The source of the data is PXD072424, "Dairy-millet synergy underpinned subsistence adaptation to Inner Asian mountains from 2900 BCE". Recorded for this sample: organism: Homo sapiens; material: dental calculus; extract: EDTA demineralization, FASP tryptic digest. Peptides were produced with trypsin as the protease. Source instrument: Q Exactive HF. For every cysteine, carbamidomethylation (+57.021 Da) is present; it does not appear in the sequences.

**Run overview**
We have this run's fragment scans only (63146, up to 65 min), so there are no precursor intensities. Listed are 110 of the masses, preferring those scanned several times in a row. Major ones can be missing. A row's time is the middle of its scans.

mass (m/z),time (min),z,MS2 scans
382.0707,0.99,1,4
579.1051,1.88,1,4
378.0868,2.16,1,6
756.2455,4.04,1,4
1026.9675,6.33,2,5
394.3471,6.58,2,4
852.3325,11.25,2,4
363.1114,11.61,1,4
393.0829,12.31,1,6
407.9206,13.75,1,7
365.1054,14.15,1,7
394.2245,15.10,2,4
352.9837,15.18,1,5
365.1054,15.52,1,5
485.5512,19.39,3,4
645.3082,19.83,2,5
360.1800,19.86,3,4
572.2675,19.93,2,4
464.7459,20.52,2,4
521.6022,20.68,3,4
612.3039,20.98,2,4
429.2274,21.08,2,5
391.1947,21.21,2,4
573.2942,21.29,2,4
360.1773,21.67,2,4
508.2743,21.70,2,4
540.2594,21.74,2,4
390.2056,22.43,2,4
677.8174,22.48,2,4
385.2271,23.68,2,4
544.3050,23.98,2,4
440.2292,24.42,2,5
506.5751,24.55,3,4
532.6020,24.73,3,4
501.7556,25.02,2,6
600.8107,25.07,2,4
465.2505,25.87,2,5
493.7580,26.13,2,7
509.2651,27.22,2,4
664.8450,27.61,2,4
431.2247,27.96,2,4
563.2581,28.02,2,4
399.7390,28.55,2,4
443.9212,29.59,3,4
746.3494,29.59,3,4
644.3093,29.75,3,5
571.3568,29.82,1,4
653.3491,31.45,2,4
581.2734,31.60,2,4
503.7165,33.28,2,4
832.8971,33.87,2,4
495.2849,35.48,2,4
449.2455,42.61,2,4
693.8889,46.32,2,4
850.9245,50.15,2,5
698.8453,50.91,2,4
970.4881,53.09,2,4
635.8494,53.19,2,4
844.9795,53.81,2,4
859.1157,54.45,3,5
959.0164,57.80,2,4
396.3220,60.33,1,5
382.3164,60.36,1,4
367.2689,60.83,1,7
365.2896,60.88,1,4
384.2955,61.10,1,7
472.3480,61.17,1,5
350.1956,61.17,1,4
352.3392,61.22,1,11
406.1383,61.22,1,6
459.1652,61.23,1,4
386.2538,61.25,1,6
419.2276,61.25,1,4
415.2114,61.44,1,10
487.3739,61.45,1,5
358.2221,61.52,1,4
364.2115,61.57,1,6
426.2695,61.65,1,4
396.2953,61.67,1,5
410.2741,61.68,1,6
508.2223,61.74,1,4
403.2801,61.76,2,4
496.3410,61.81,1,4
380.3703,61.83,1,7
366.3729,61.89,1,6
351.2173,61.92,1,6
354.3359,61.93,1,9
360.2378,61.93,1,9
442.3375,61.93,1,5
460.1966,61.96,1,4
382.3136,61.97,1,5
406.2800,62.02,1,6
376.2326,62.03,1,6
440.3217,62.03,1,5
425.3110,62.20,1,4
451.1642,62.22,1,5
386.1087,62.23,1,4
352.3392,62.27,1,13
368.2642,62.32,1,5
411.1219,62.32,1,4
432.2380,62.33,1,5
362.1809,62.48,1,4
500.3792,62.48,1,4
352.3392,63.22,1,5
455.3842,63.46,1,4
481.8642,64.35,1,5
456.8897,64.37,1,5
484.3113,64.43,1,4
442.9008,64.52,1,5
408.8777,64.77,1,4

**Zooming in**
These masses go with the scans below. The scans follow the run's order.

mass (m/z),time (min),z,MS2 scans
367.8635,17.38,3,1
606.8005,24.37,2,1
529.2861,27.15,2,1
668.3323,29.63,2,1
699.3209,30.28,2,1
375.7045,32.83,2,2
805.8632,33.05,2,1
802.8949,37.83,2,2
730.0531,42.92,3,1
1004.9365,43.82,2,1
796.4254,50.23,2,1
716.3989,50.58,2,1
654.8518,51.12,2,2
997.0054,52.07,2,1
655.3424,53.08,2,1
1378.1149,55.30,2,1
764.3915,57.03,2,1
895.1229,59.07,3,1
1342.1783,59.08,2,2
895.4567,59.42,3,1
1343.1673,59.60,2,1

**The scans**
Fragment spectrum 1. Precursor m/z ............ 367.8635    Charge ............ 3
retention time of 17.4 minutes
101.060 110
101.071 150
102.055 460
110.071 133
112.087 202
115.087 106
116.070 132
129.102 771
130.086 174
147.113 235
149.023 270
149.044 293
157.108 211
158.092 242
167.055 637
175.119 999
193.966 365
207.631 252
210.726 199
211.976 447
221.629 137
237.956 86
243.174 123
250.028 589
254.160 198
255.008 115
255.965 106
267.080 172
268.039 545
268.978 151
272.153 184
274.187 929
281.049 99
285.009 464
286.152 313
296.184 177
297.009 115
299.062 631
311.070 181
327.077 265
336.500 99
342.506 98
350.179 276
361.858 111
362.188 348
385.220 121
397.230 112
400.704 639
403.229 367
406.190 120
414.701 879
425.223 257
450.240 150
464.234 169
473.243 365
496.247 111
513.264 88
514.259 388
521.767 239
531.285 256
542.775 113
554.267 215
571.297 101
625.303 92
Fragment assignments:
175.119 → y(1)
274.187 → y(2)
414.701 → b(6)(2+)
102.055 → imm. E
514.259 → y(4)-NH3
403.229 → y(3)
473.243 → y(7)(2+)
362.188 → prec-NH3(3+)
286.152 → b(4)(2+)
350.179 → b(5)(2+)
425.223 → b(3)-NH3
531.285 → y(4)
158.092 → y(1)-NH3
554.267 → b(4)-NH3
157.108 → b(2)(2+)
112.087 → imm. R-NH3
296.184 → b(2)-NH3
464.234 → b(7)(2+)
101.071 → imm. Q
221.629 → b(3)(2+)
385.220 → y(3)-H2O
406.190 → b(6)-NH3(2+)
361.858 → prec-H2O(3+)
571.297 → b(4)
Putative peptide: RREEQEVR
How sure: confident, 99%

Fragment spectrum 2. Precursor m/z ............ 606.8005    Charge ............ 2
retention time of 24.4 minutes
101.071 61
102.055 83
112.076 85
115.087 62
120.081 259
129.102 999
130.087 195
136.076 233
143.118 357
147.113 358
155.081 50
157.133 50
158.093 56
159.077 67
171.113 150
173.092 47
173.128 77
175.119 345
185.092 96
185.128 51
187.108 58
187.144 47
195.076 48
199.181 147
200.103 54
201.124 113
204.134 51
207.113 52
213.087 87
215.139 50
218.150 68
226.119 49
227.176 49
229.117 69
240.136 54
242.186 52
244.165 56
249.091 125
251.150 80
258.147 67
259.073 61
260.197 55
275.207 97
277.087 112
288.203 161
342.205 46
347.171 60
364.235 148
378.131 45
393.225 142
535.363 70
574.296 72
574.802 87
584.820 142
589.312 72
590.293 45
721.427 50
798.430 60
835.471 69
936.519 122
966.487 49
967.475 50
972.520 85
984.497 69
Fragment assignments:
129.102 → y(1)-H2O
147.113 → y(1)
120.081 → imm. F
130.087 → y(1)-NH3
249.091 → a(2)
936.519 → y(8)
277.087 → b(2)
275.207 → y(2)
213.087 → b(2)-CH4SO
574.802 → prec-CH4SO(2+)
102.055 → imm. E
535.363 → y(4)
835.471 → y(7)
259.073 → b(2)-H2O
721.427 → y(6)
378.131 → b(3)
Putative peptide: M[Oxidation]ETNADFLKK
How sure: confident, 99%

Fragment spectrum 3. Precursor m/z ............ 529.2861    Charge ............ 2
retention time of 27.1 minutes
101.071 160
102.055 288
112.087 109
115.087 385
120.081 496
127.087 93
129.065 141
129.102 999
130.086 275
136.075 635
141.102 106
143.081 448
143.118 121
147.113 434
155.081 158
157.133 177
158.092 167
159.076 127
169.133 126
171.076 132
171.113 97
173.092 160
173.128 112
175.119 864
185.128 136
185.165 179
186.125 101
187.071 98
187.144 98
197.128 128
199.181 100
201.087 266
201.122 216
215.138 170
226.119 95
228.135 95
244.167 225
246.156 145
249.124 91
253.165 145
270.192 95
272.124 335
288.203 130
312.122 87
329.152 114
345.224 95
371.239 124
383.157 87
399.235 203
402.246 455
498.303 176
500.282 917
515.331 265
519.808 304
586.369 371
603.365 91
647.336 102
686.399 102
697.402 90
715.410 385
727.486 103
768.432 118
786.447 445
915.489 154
Fragment assignments:
175.119 → y(1)
402.246 → y(4)
143.081 → b(2)
786.447 → y(8)
115.087 → a(2)
715.410 → y(7)
586.369 → y(6)
272.124 → b(3)
102.055 → imm. E
515.331 → y(5)
498.303 → y(5)-NH3
158.092 → y(1)-NH3
915.489 → y(9)
246.156 → y(2)
768.432 → y(8)-H2O
112.087 → imm. R-NH3
228.135 → GVA internal
345.224 → y(3)
697.402 → y(7)-H2O
Putative peptide: AAEAEALGVAR
How sure: confident, 99%

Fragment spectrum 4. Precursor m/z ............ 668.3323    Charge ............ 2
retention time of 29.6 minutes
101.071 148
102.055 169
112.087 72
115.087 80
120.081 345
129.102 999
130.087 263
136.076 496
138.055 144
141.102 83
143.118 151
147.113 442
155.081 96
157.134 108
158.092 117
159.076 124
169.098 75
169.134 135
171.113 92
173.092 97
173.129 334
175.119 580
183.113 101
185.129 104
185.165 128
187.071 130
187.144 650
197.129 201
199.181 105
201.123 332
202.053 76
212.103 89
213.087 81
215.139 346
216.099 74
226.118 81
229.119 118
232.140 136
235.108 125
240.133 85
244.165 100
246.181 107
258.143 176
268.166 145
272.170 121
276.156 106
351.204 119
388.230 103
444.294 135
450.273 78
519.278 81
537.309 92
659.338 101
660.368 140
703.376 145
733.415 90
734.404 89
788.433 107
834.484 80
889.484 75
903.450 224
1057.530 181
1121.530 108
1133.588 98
Fragment assignments:
187.144 → a(2)
175.119 → y(1)
215.139 → b(2)
903.450 → y(8)
197.129 → b(2)-H2O
1057.530 → y(10)-CH4SO
101.071 → imm. Q
268.166 → b(3)-H2O
660.368 → y(6)
444.294 → y(4)
158.092 → y(1)-NH3
1121.530 → y(10)
788.433 → y(7)
112.087 → imm. R-NH3
Putative peptide: TIAM[Oxidation]DQTDGLVR
How sure: confident, 99%

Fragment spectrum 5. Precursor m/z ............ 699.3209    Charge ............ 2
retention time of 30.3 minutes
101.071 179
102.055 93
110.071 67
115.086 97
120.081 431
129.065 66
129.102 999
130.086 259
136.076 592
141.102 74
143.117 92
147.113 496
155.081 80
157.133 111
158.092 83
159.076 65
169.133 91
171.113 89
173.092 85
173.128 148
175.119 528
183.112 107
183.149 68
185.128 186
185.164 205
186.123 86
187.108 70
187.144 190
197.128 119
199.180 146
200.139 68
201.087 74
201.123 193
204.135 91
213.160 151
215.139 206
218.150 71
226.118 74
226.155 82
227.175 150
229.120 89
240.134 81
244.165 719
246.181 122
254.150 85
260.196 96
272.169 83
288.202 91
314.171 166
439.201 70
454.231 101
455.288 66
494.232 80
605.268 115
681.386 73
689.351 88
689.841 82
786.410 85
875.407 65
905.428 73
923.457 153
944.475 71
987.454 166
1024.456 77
Fragment assignments:
129.102 → y(1)-H2O
147.113 → y(1)
120.081 → imm. F
130.086 → y(1)-NH3
215.139 → b(2)
187.144 → a(2)
197.128 → b(2)-H2O
605.268 → y(6)
204.135 → y(2)
186.123 → y(2)-H2O
240.134 → AAP internal
187.108 → y(2)-NH3
875.407 → y(10)
Putative peptide: ITFCAGAAPSGCGK via the M+1 peak
How sure: likely, 70%
Not ruled out: other - unlikely, 30%

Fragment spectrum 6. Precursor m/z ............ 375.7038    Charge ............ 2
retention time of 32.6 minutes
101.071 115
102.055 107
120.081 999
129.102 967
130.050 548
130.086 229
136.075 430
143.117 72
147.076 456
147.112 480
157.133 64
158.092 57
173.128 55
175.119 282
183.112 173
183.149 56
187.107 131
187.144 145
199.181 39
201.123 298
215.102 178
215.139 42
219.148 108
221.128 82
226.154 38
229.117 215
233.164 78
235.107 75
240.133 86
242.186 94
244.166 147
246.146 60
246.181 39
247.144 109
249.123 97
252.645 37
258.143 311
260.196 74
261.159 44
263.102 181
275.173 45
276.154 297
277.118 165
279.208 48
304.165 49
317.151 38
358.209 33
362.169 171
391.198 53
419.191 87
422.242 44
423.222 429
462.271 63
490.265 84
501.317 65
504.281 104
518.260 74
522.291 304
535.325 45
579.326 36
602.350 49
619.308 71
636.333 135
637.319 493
Fragment assignments: no assignments
Putative peptide: no reliable match

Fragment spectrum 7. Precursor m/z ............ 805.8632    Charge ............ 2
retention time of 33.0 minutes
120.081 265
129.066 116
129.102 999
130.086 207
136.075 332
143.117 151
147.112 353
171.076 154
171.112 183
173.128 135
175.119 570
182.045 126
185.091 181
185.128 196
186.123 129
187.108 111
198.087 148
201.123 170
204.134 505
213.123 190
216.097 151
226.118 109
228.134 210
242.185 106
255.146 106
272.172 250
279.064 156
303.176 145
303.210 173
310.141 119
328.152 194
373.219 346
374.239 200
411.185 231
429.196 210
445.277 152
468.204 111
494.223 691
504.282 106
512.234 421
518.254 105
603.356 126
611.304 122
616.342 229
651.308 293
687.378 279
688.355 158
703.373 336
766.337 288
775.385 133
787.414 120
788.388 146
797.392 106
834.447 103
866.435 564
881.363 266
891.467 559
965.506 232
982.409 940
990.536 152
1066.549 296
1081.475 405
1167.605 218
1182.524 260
Fragment assignments:
129.102 → y(1)-H2O
891.467 → y(10)
204.134 → y(2)
147.112 → y(1)
687.378 → y(8)
120.081 → imm. F
130.086 → y(1)-NH3
374.239 → y(4)
445.277 → y(5)
990.536 → y(11)
186.123 → y(2)-H2O
187.108 → y(2)-NH3
834.447 → y(9)
Putative peptide: DM[Oxidation]DNEVGFGGQAAVGK
How sure: confident, 99%

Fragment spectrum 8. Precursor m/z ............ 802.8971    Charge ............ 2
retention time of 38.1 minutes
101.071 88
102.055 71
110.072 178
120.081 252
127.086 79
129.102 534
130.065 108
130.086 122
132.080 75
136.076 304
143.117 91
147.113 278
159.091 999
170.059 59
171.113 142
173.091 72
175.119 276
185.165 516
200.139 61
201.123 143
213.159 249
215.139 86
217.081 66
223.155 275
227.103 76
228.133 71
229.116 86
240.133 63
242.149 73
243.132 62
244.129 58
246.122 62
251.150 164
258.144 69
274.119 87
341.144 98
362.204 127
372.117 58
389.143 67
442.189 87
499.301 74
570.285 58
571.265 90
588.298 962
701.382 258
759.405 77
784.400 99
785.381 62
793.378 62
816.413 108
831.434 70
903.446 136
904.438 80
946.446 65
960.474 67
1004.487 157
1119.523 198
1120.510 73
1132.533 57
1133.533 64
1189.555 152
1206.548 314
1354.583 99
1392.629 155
Fragment assignments:
175.119 → y(1)
120.081 → imm. F
1189.555 → y(12)
171.113 → b(2)
143.117 → a(2)
499.301 → y(4)
242.149 → b(3)
102.055 → imm. E
831.434 → y(8)
960.474 → y(9)
1133.533 → y(11)+i
793.378 → prec-NH3(2+)
1132.533 → y(11)
Putative peptide: GLATAGGDEGGFAPNLR via the M+2 peak
How sure: probable, 90%

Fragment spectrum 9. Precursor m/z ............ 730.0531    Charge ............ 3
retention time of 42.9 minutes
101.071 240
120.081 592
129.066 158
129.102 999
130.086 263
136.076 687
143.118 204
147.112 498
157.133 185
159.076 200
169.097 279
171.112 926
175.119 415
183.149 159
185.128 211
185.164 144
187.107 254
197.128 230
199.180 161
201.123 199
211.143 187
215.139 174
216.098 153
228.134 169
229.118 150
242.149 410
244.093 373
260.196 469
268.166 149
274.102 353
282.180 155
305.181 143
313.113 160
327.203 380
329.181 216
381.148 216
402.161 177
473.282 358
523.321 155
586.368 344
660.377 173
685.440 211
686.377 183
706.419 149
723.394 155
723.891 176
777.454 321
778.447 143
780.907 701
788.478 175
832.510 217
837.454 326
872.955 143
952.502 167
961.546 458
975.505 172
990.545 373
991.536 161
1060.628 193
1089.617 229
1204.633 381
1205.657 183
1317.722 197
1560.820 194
Fragment assignments:
129.102 → y(1)-H2O
171.112 → b(2)
780.907 → y(14)(2+)
147.112 → y(1)
327.203 → LVGG internal
837.454 → y(15)(2+)
130.086 → y(1)-NH3
329.181 → b(4)
143.118 → a(2)
1317.722 → y(12)
1560.820 → y(14)
723.891 → y(13)(2+)
Putative peptide: GLSAADINEVILVGGM[Oxidation]TRMPK
How sure: possible, 50%
Not ruled out: GLSAADINEVILVGGMTRM[Oxidation]PK - unlikely, 35%; other - unlikely, 15%
The fragments leave the site open.

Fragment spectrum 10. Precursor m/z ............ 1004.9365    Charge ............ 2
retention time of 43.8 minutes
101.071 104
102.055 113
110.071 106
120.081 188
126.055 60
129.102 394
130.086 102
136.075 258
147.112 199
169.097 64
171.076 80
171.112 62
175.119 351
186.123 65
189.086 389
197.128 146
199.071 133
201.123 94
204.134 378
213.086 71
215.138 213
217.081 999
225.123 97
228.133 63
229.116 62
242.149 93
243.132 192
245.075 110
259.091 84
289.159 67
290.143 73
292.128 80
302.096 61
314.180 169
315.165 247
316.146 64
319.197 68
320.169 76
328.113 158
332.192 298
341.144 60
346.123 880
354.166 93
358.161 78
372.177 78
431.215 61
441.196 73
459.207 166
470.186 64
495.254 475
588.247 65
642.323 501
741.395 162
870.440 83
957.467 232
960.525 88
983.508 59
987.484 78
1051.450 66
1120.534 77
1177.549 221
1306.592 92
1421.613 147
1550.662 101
Fragment assignments:
217.081 → b(2)
346.123 → b(3)
642.323 → y(5)
495.254 → y(4)
129.102 → y(1)-H2O
189.086 → a(2)
204.134 → y(2)
332.192 → y(3)
136.075 → imm. Y
315.165 → y(3)-NH3
957.467 → y(8)
1177.549 → y(10)
215.138 → EL-CO internal
147.112 → y(1)
243.132 → EL internal
120.081 → imm. F
314.180 → y(3)-H2O
459.207 → b(4)
741.395 → y(6)
328.113 → b(3)-H2O
1421.613 → y(12)
199.071 → b(2)-H2O
102.055 → imm. E
245.075 → ED internal
101.071 → imm. Q
130.086 → y(1)-NH3
1550.662 → y(13)
225.123 → EL-H2O internal
201.123 → EV-CO internal
354.166 → EEL-H2O internal
1306.592 → y(11)
259.091 → EE internal
870.440 → y(7)
292.128 → YQ internal
372.177 → EEL internal
358.161 → LED internal
1120.534 → y(9)
441.196 → b(4)-H2O
588.247 → b(5)
186.123 → y(2)-H2O
229.116 → EV internal
431.215 → a(4)
302.096 → DEG internal
Putative peptide: SEELEDEGYSEVFYQGK
How sure: confident, 99%

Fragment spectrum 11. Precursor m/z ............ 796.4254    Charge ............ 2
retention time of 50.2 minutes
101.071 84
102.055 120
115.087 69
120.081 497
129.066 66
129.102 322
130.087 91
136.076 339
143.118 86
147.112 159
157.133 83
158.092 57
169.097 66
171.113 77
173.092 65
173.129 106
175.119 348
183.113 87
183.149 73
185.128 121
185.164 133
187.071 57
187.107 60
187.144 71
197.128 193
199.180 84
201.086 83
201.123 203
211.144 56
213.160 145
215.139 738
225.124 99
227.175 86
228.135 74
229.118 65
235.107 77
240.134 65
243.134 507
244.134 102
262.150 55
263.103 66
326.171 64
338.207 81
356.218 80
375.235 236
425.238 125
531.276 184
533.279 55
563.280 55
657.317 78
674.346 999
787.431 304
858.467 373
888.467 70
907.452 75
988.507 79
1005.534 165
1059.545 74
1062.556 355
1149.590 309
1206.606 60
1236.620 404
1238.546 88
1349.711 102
Fragment assignments:
674.346 → y(6)
215.139 → a(2)
243.134 → b(2)
120.081 → imm. F
1236.620 → y(12)
858.467 → y(8)
1062.556 → y(10)
175.119 → y(1)
1149.590 → y(11)
787.431 → y(7)
375.235 → y(3)
201.123 → LS internal
1005.534 → y(9)
425.238 → b(4)-H2O
185.128 → AL internal
102.055 → a(1)
173.129 → LS-CO internal
1349.711 → y(13)
225.124 → b(2)-H2O
183.113 → LS-H2O internal
227.175 → IL internal
199.180 → IL-CO internal
157.133 → AL-CO internal
338.207 → b(3)-H2O
356.218 → b(3)
988.507 → y(9)-NH3
657.317 → y(6)-NH3
183.149 → LP-CO internal
229.118 → DL internal
158.092 → y(1)-NH3
211.144 → LP internal
262.150 → y(2)
Putative peptide: EILSSGFALPSDLSR
How sure: confident, 99%

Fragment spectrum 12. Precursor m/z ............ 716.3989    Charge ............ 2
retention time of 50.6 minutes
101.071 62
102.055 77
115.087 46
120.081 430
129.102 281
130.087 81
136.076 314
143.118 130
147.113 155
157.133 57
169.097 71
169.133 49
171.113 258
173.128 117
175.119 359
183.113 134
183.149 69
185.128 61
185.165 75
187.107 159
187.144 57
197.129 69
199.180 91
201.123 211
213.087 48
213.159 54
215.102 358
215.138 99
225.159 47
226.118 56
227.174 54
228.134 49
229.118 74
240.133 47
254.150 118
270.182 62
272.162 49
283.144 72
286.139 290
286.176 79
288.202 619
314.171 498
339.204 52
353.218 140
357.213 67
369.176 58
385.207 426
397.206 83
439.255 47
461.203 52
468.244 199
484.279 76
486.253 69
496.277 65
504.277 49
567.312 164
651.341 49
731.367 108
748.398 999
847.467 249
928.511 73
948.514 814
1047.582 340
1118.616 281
Fragment assignments:
748.398 → y(6)
948.514 → y(8)
288.202 → y(2)
314.171 → b(3)
120.081 → imm. F
385.207 → b(4)
175.119 → y(1)
215.102 → b(2)
1047.582 → y(9)
286.139 → DVA internal
1118.616 → y(10)
171.113 → VA internal
847.467 → y(7)
201.123 → VT internal
567.312 → b(6)-H2O
187.107 → a(2)
183.113 → VT-H2O internal
143.118 → VA-CO internal
254.150 → AVT-H2O internal
173.128 → VT-CO internal
731.367 → y(6)-NH3
286.176 → a(3)
484.279 → b(5)
229.118 → DI internal
928.511 → b(9)
197.129 → VP internal
357.213 → a(4)
270.182 → VAV internal
461.203 → PFTD internal
272.162 → AVT internal
169.133 → VP-CO internal
651.341 → y(5)
504.277 → y(4)
Putative peptide: VDVAVTVPFTDIR
How sure: confident, 99%

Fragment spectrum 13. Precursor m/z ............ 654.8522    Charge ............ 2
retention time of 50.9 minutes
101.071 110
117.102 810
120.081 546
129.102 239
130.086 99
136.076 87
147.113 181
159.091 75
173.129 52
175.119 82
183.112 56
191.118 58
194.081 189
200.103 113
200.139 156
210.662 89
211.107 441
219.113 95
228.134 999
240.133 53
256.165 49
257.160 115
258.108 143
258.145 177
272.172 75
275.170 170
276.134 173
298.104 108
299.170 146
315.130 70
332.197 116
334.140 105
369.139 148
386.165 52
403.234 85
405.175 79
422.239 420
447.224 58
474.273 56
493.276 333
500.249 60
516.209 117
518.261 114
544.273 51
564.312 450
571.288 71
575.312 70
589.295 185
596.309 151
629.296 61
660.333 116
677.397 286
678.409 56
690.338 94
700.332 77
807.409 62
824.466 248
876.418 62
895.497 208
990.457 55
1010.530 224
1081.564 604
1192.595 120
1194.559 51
Fragment assignments:
228.134 → b(2)
1081.564 → y(10)
120.081 → imm. F
564.312 → y(5)
211.107 → b(2)-NH3
422.239 → y(3)
493.276 → y(4)
677.397 → y(6)
824.466 → y(7)
129.102 → y(1)-H2O
1010.530 → y(9)
895.497 → y(8)
147.113 → y(1)
258.145 → y(2)-NH3
276.134 → FQ internal
275.170 → y(2)
200.139 → a(2)
596.309 → y(11)-H2O(2+)
299.170 → b(3)
258.108 → ADA internal
1192.595 → y(11)-NH3
332.197 → AFL internal
257.160 → y(2)-H2O
200.103 → QA internal
101.071 → imm. Q
334.140 → DAF internal
130.086 → y(1)-NH3
219.113 → AF internal
403.234 → AFLA internal
405.175 → ADAF internal
315.130 → QAD internal
191.118 → AF-CO internal
447.224 → DAFL internal
386.165 → QADA internal
256.165 → LAA internal
Putative peptide: VQADAFLAAFQK
How sure: confident, 99%

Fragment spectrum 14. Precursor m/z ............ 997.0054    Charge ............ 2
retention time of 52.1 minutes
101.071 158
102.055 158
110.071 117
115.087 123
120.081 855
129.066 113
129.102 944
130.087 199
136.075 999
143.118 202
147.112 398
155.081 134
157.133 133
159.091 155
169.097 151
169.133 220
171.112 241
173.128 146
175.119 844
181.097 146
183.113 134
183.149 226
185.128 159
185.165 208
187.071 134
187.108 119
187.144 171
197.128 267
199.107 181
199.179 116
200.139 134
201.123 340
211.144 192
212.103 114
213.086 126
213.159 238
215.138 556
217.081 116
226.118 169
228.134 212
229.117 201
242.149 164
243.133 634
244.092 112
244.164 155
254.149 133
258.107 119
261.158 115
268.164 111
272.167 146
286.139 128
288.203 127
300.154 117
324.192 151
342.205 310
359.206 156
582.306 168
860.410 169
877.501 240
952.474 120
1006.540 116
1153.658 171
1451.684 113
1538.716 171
Fragment assignments:
136.075 → imm. Y
175.119 → y(1)
243.133 → b(2)
215.138 → a(2)
342.205 → b(3)
877.501 → y(7)
1538.716 → y(13)
582.306 → y(4)
102.055 → a(1)
324.192 → b(3)-H2O
288.203 → y(2)
1006.540 → y(8)
1451.684 → y(12)
Putative peptide: EIVLSSENDEPVVMYLR
How sure: confident, 99%

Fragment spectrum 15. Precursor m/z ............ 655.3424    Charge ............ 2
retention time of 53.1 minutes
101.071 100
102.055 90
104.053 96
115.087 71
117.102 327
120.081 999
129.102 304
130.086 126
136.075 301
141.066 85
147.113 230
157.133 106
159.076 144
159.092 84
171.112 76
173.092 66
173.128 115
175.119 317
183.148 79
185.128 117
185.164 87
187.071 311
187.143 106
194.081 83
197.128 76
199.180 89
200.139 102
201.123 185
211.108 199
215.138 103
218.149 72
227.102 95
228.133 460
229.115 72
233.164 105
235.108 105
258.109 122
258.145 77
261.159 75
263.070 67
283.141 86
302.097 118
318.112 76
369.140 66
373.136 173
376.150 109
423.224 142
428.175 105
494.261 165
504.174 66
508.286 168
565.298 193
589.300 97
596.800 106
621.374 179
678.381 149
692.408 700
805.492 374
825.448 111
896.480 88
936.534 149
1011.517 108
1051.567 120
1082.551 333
Compared with scan 13, the neutral mass is about 0.98 Da heavier. The peaks in common include scan 13's b(2) and y(1). Shifted by that mass: that scan's y(3) to 423.224, y(4) to 494.261, y(5) to 565.298, y(6) to 678.381, y(7) to 825.448.
Fragment assignments:
120.081 → imm. F
228.133 → b(2)
1082.551 → y(10)
129.102 → y(1)-H2O
147.113 → y(1)
211.108 → b(2)-NH3
565.298 → y(5)
494.261 → y(4)
678.381 → y(6)
423.224 → y(3)
130.086 → y(1)-NH3
258.109 → ADA internal
825.448 → y(7)
1011.517 → y(9)
596.800 → y(11)-H2O(2+)
200.139 → a(2)
101.071 → imm. Q
896.480 → y(8)
258.145 → y(2)-H2O
Putative peptide: VQADAFLAAFQ[Deamidated]K
How sure: confident, 98%

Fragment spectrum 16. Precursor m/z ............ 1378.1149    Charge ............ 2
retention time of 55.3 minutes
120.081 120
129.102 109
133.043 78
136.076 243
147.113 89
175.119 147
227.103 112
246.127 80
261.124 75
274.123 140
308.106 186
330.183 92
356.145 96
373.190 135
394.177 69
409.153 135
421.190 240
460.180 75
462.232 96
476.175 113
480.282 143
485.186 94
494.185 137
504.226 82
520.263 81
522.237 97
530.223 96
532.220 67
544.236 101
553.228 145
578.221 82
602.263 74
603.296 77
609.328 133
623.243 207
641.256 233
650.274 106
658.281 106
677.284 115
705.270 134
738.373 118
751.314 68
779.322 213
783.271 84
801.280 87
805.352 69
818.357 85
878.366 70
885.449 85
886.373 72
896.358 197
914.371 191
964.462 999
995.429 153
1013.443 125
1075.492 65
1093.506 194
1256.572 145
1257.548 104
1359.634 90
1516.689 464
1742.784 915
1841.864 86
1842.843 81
Fragment assignments:
964.462 → y(8)
1742.784 → y(14)
1516.689 → y(12)
136.076 → imm. Y
421.190 → FCL internal
641.256 → b(6)
779.322 → PEPYYE internal
623.243 → b(6)-H2O
896.358 → b(8)-H2O
1093.506 → y(9)
914.371 → b(8)
308.106 → FC internal
995.429 → b(9)-H2O
553.228 → EPYY internal
1256.572 → y(10)
480.282 → y(4)
274.123 → CL internal
494.185 → b(5)
409.153 → TFC internal
373.190 → CLV internal
705.270 → PEEEGY internal
609.328 → y(5)
1013.443 → b(9)
120.081 → imm. F
738.373 → y(6)
476.175 → b(5)-H2O
227.103 → PE internal
129.102 → y(1)-H2O
522.237 → TFCL internal
356.145 → EPE internal
485.186 → EPEE internal
147.113 → y(1)
801.280 → b(7)
1841.864 → y(15)
783.271 → b(7)-H2O
520.263 → FCLV internal
246.127 → CL-CO internal
133.043 → imm. C(cam)
261.124 → PY internal
886.373 → a(8)
1075.492 → y(9)-H2O
Putative peptide: GGDYTFCLVPEPYYEPEEEGYIK
How sure: confident, 99%

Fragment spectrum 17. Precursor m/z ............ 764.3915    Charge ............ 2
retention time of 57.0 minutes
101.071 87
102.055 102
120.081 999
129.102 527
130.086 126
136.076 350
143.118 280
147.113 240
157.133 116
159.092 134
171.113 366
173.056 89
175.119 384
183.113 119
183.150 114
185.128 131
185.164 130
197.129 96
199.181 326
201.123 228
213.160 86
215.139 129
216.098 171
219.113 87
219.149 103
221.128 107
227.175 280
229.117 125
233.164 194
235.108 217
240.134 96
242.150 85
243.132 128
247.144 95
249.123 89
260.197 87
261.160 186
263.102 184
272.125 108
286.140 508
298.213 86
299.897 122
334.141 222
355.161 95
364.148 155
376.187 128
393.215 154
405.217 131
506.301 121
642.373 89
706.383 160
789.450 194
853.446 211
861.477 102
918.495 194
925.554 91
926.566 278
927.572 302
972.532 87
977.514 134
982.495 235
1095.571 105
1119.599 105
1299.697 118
Fragment assignments:
120.081 → imm. F
129.102 → y(1)-H2O
286.140 → b(3)
171.113 → b(2)
143.118 → a(2)
147.113 → y(1)
982.495 → y(8)
334.141 → ADF internal
853.446 → y(7)
918.495 → y(8)-CH4SO
789.450 → y(7)-CH4SO
706.383 → y(6)
393.215 → y(3)
376.187 → y(3)-NH3
130.086 → y(1)-NH3
506.301 → y(4)
1095.571 → y(9)
102.055 → imm. E
Putative peptide: VADFLEFAELM[Oxidation]VK
How sure: confident, 99%

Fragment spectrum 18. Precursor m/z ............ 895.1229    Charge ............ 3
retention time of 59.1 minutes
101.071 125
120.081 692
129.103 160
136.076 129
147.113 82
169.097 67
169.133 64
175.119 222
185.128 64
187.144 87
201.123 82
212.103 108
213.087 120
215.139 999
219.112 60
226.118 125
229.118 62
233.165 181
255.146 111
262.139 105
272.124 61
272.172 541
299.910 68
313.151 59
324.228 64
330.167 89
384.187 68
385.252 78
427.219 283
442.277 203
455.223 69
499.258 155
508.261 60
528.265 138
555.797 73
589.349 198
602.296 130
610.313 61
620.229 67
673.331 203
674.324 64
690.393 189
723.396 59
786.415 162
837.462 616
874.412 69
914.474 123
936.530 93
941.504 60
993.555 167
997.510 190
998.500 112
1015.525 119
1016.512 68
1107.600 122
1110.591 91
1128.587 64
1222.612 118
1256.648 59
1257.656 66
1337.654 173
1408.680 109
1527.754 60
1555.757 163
Fragment assignments:
215.139 → TI internal
120.081 → imm. F
837.462 → y(7)
272.172 → y(2)
175.119 → y(1)
442.277 → y(4)
673.331 → b(7)
589.349 → y(5)
997.510 → b(10)-H2O
690.393 → y(6)
1337.654 → y(12)
993.555 → y(9)
1555.757 → y(14)
786.415 → b(8)
602.296 → b(6)
226.118 → PQ internal
101.071 → imm. Q
914.474 → b(9)
1107.600 → y(10)
1015.525 → b(10)
1222.612 → y(11)
998.500 → b(10)-NH3
255.146 → y(2)-NH3
1408.680 → y(13)
936.530 → y(8)
1110.591 → b(11)-H2O
187.144 → TI-CO internal
385.252 → y(3)
455.223 → b(5)
384.187 → b(4)
169.097 → b(2)
1257.656 → b(12)-H2O
185.128 → AL internal
219.112 → AF internal
313.151 → PQS internal
Putative peptide: APQSAFALQTIFADDNGVFTFGIPR
How sure: confident, 99%

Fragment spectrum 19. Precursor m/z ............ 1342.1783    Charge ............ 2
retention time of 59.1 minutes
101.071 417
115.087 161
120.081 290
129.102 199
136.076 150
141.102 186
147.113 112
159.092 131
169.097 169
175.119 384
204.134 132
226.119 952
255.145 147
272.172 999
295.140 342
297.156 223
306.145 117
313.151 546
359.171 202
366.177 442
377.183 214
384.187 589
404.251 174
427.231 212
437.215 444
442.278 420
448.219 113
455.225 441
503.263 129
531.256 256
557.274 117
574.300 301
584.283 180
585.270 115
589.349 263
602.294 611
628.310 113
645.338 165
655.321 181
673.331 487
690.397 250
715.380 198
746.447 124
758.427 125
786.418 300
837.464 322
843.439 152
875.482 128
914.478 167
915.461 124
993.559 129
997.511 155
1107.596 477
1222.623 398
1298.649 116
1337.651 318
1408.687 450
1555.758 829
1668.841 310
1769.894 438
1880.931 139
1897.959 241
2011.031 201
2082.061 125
The same neutral mass as scan 18, at another charge and at about the same time. The peaks in common include that scan's y(6), y(7), y(9), y(10), y(11), y(12), y(13) and y(14).
Fragment assignments:
272.172 → y(2)
226.119 → PQ internal
1555.758 → y(14)
602.294 → b(6)
384.187 → b(4)
313.151 → PQS internal
673.331 → b(7)
1107.596 → y(10)
1408.687 → y(13)
437.215 → b(5)-H2O
366.177 → b(4)-H2O
455.225 → b(5)
1769.894 → y(16)
442.278 → y(4)
101.071 → imm. Q
1222.623 → y(11)
175.119 → y(1)
295.140 → PQS-H2O internal
837.464 → y(7)
1337.651 → y(12)
1668.841 → y(15)
574.300 → a(6)
786.418 → b(8)
120.081 → imm. F
589.349 → y(5)
531.256 → PQSAF internal
690.397 → y(6)
1897.959 → y(17)
297.156 → b(3)
377.183 → SAFA internal
427.231 → a(5)
2011.031 → y(18)
141.102 → a(2)
655.321 → b(7)-H2O
584.283 → b(6)-H2O
169.097 → b(2)
914.478 → b(9)
645.338 → a(7)
997.511 → b(10)-H2O
255.145 → y(2)-NH3
1880.931 → y(17)-NH3
993.559 → y(9)
2082.061 → y(19)
306.145 → SAF internal
585.270 → b(6)-NH3
Putative peptide: APQSAFALQTIFADDNGVFTFGIPR
How sure: confident, 99%

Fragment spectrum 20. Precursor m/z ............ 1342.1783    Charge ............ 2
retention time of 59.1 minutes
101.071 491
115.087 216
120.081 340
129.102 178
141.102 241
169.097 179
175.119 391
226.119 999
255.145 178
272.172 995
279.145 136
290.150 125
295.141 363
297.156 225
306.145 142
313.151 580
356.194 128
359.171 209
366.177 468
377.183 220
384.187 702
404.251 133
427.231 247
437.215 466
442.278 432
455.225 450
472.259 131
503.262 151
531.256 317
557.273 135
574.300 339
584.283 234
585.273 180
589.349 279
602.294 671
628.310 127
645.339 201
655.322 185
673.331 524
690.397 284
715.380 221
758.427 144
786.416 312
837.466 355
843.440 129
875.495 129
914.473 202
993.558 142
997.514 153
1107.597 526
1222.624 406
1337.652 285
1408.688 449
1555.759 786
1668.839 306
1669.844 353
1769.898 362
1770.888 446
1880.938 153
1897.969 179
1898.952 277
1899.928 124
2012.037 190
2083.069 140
The same precursor as scan 19 and at about the same time. Recurring here: scan 19's y(9), y(10), y(11), y(12), y(13), y(14), y(15) and y(16).
Fragment assignments:
226.119 → PQ internal
272.172 → y(2)
1555.759 → y(14)
384.187 → b(4)
602.294 → b(6)
313.151 → PQS internal
1107.597 → y(10)
673.331 → b(7)
101.071 → imm. Q
366.177 → b(4)-H2O
437.215 → b(5)-H2O
455.225 → b(5)
1408.688 → y(13)
1770.888 → y(16)+i
442.278 → y(4)
1222.624 → y(11)
175.119 → y(1)
295.141 → PQS-H2O internal
1769.898 → y(16)
837.466 → y(7)
1669.844 → y(15)+i
120.081 → imm. F
574.300 → a(6)
531.256 → PQSAF internal
786.416 → b(8)
1668.839 → y(15)
1337.652 → y(12)
690.397 → y(6)
589.349 → y(5)
427.231 → a(5)
141.102 → a(2)
584.283 → b(6)-H2O
297.156 → b(3)
377.183 → SAFA internal
914.473 → b(9)
645.339 → a(7)
655.322 → b(7)-H2O
585.273 → b(6)-NH3
169.097 → b(2)
255.145 → y(2)-NH3
1880.938 → y(17)-NH3
997.514 → b(10)-H2O
758.427 → a(8)
306.145 → SAF internal
993.558 → y(9)
279.145 → b(3)-H2O
356.194 → a(4)
290.150 → AFA internal
Putative peptide: APQSAFALQTIFADDNGVFTFGIPR
How sure: confident, 99%

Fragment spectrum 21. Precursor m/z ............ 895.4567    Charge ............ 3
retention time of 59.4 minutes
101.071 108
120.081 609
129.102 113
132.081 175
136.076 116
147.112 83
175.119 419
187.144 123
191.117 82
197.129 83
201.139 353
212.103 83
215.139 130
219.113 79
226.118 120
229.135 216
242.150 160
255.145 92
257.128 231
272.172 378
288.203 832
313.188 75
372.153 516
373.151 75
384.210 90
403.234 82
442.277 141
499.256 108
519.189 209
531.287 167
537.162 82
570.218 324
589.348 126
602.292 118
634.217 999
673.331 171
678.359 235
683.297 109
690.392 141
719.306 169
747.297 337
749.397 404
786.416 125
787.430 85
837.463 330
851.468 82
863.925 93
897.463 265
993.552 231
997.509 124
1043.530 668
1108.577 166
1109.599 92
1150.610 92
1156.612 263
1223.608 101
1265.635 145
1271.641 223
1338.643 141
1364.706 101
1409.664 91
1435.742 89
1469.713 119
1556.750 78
Relative to scan 18, this peptide measures about 1.00 Da heavier. Recurring here: scan 18's b(8), y(1), y(2), y(4), y(5), y(6), y(7) and y(9). Shifted by that mass: that scan's y(11) to 1223.608, y(12) to 1338.643, y(13) to 1409.664, y(14) to 1556.750.
Fragment assignments:
120.081 → imm. F
175.119 → y(1)
272.172 → y(2)
837.463 → y(7)
993.552 → y(9)
673.331 → b(7)
1108.577 → y(10)
442.277 → y(4)
1338.643 → y(12)
690.392 → y(6)
589.348 → y(5)
786.416 → b(8)
997.509 → b(10)-H2O
602.292 → b(6)
101.071 → imm. Q
1223.608 → y(11)
255.145 → y(2)-NH3
1409.664 → y(13)
403.234 → AFAL internal
1556.750 → y(14)
313.188 → ALQ internal
Putative peptide: APQSAFALQTIFADDN[Deamidated]GVFTFGIPR
How sure: confident, 99%

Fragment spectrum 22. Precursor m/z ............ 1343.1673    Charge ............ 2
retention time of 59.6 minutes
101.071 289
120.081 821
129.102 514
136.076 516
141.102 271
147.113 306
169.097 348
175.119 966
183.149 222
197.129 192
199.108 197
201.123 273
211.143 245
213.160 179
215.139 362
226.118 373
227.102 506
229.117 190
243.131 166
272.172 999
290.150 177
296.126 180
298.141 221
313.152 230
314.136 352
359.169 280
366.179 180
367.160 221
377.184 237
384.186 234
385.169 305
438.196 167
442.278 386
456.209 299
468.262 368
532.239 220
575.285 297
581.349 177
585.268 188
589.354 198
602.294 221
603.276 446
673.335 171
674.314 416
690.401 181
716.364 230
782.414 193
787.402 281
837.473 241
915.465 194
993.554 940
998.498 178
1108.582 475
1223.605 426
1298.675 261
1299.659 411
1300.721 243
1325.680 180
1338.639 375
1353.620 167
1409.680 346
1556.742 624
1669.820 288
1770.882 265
Against scan 21, the neutral mass is about 0.97 Da heavier. The peaks in common include that scan's y(6), y(7), y(9), y(10), y(11), y(12), y(13) and y(14). Shifted by that mass: that scan's b(6) to 603.276, b(7) to 674.314, b(8) to 787.402.
Fragment assignments:
272.172 → y(2)
175.119 → y(1)
993.554 → y(9)
120.081 → imm. F
1556.742 → y(14)
227.102 → PQ[Deamidated] internal
1108.582 → y(10)
603.276 → b(6)
1223.605 → y(11)
674.314 → b(7)
442.278 → y(4)
1338.639 → y(12)
215.139 → TI internal
314.136 → PQ[Deamidated]S internal
169.097 → b(2)
1409.680 → y(13)
385.169 → b(4)
456.209 → b(5)
575.285 → a(6)
101.071 → imm. Q
1669.820 → y(15)
787.402 → b(8)
141.102 → a(2)
1770.882 → y(16)
211.143 → IP internal
837.473 → y(7)
377.184 → SAFA internal
183.149 → IP-CO internal
367.160 → b(4)-H2O
298.141 → b(3)
532.239 → PQ[Deamidated]SAF internal
589.354 → y(5)
199.108 → PQ[Deamidated]-CO internal
915.465 → b(9)
197.129 → TI-H2O internal
585.268 → b(6)-H2O
690.401 → y(6)
296.126 → PQ[Deamidated]S-H2O internal
998.498 → b(10)-H2O
290.150 → AFA internal
438.196 → b(5)-H2O
Putative peptide: APQ[Deamidated]SAFALQTIFADDN[Deamidated]GVFTFGIPR
How sure: confident, 98%

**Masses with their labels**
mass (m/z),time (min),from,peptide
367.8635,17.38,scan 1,RREEQEVR
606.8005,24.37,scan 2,M[Oxidation]ETNADFLKK
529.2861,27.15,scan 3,AAEAEALGVAR
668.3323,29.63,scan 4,TIAM[Oxidation]DQTDGLVR
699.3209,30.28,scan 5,ITFCAGAAPSGCGK via the M+1 peak (uncertain)
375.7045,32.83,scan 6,not assigned
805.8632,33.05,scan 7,DM[Oxidation]DNEVGFGGQAAVGK
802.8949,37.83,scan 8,GLATAGGDEGGFAPNLR via the M+2 peak
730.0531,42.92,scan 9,GLSAADINEVILVGGM[Oxidation]TRMPK (site uncertain)
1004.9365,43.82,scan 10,SEELEDEGYSEVFYQGK
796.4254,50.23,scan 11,EILSSGFALPSDLSR
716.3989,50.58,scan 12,VDVAVTVPFTDIR
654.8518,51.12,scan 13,VQADAFLAAFQK
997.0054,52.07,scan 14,EIVLSSENDEPVVMYLR
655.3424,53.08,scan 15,VQADAFLAAFQ[Deamidated]K
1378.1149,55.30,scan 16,GGDYTFCLVPEPYYEPEEEGYIK
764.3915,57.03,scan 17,VADFLEFAELM[Oxidation]VK
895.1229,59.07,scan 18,APQSAFALQTIFADDNGVFTFGIPR
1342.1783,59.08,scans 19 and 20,APQSAFALQTIFADDNGVFTFGIPR
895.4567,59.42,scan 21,APQSAFALQTIFADDN[Deamidated]GVFTFGIPR
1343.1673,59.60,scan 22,APQ[Deamidated]SAFALQTIFADDN[Deamidated]GVFTFGIPR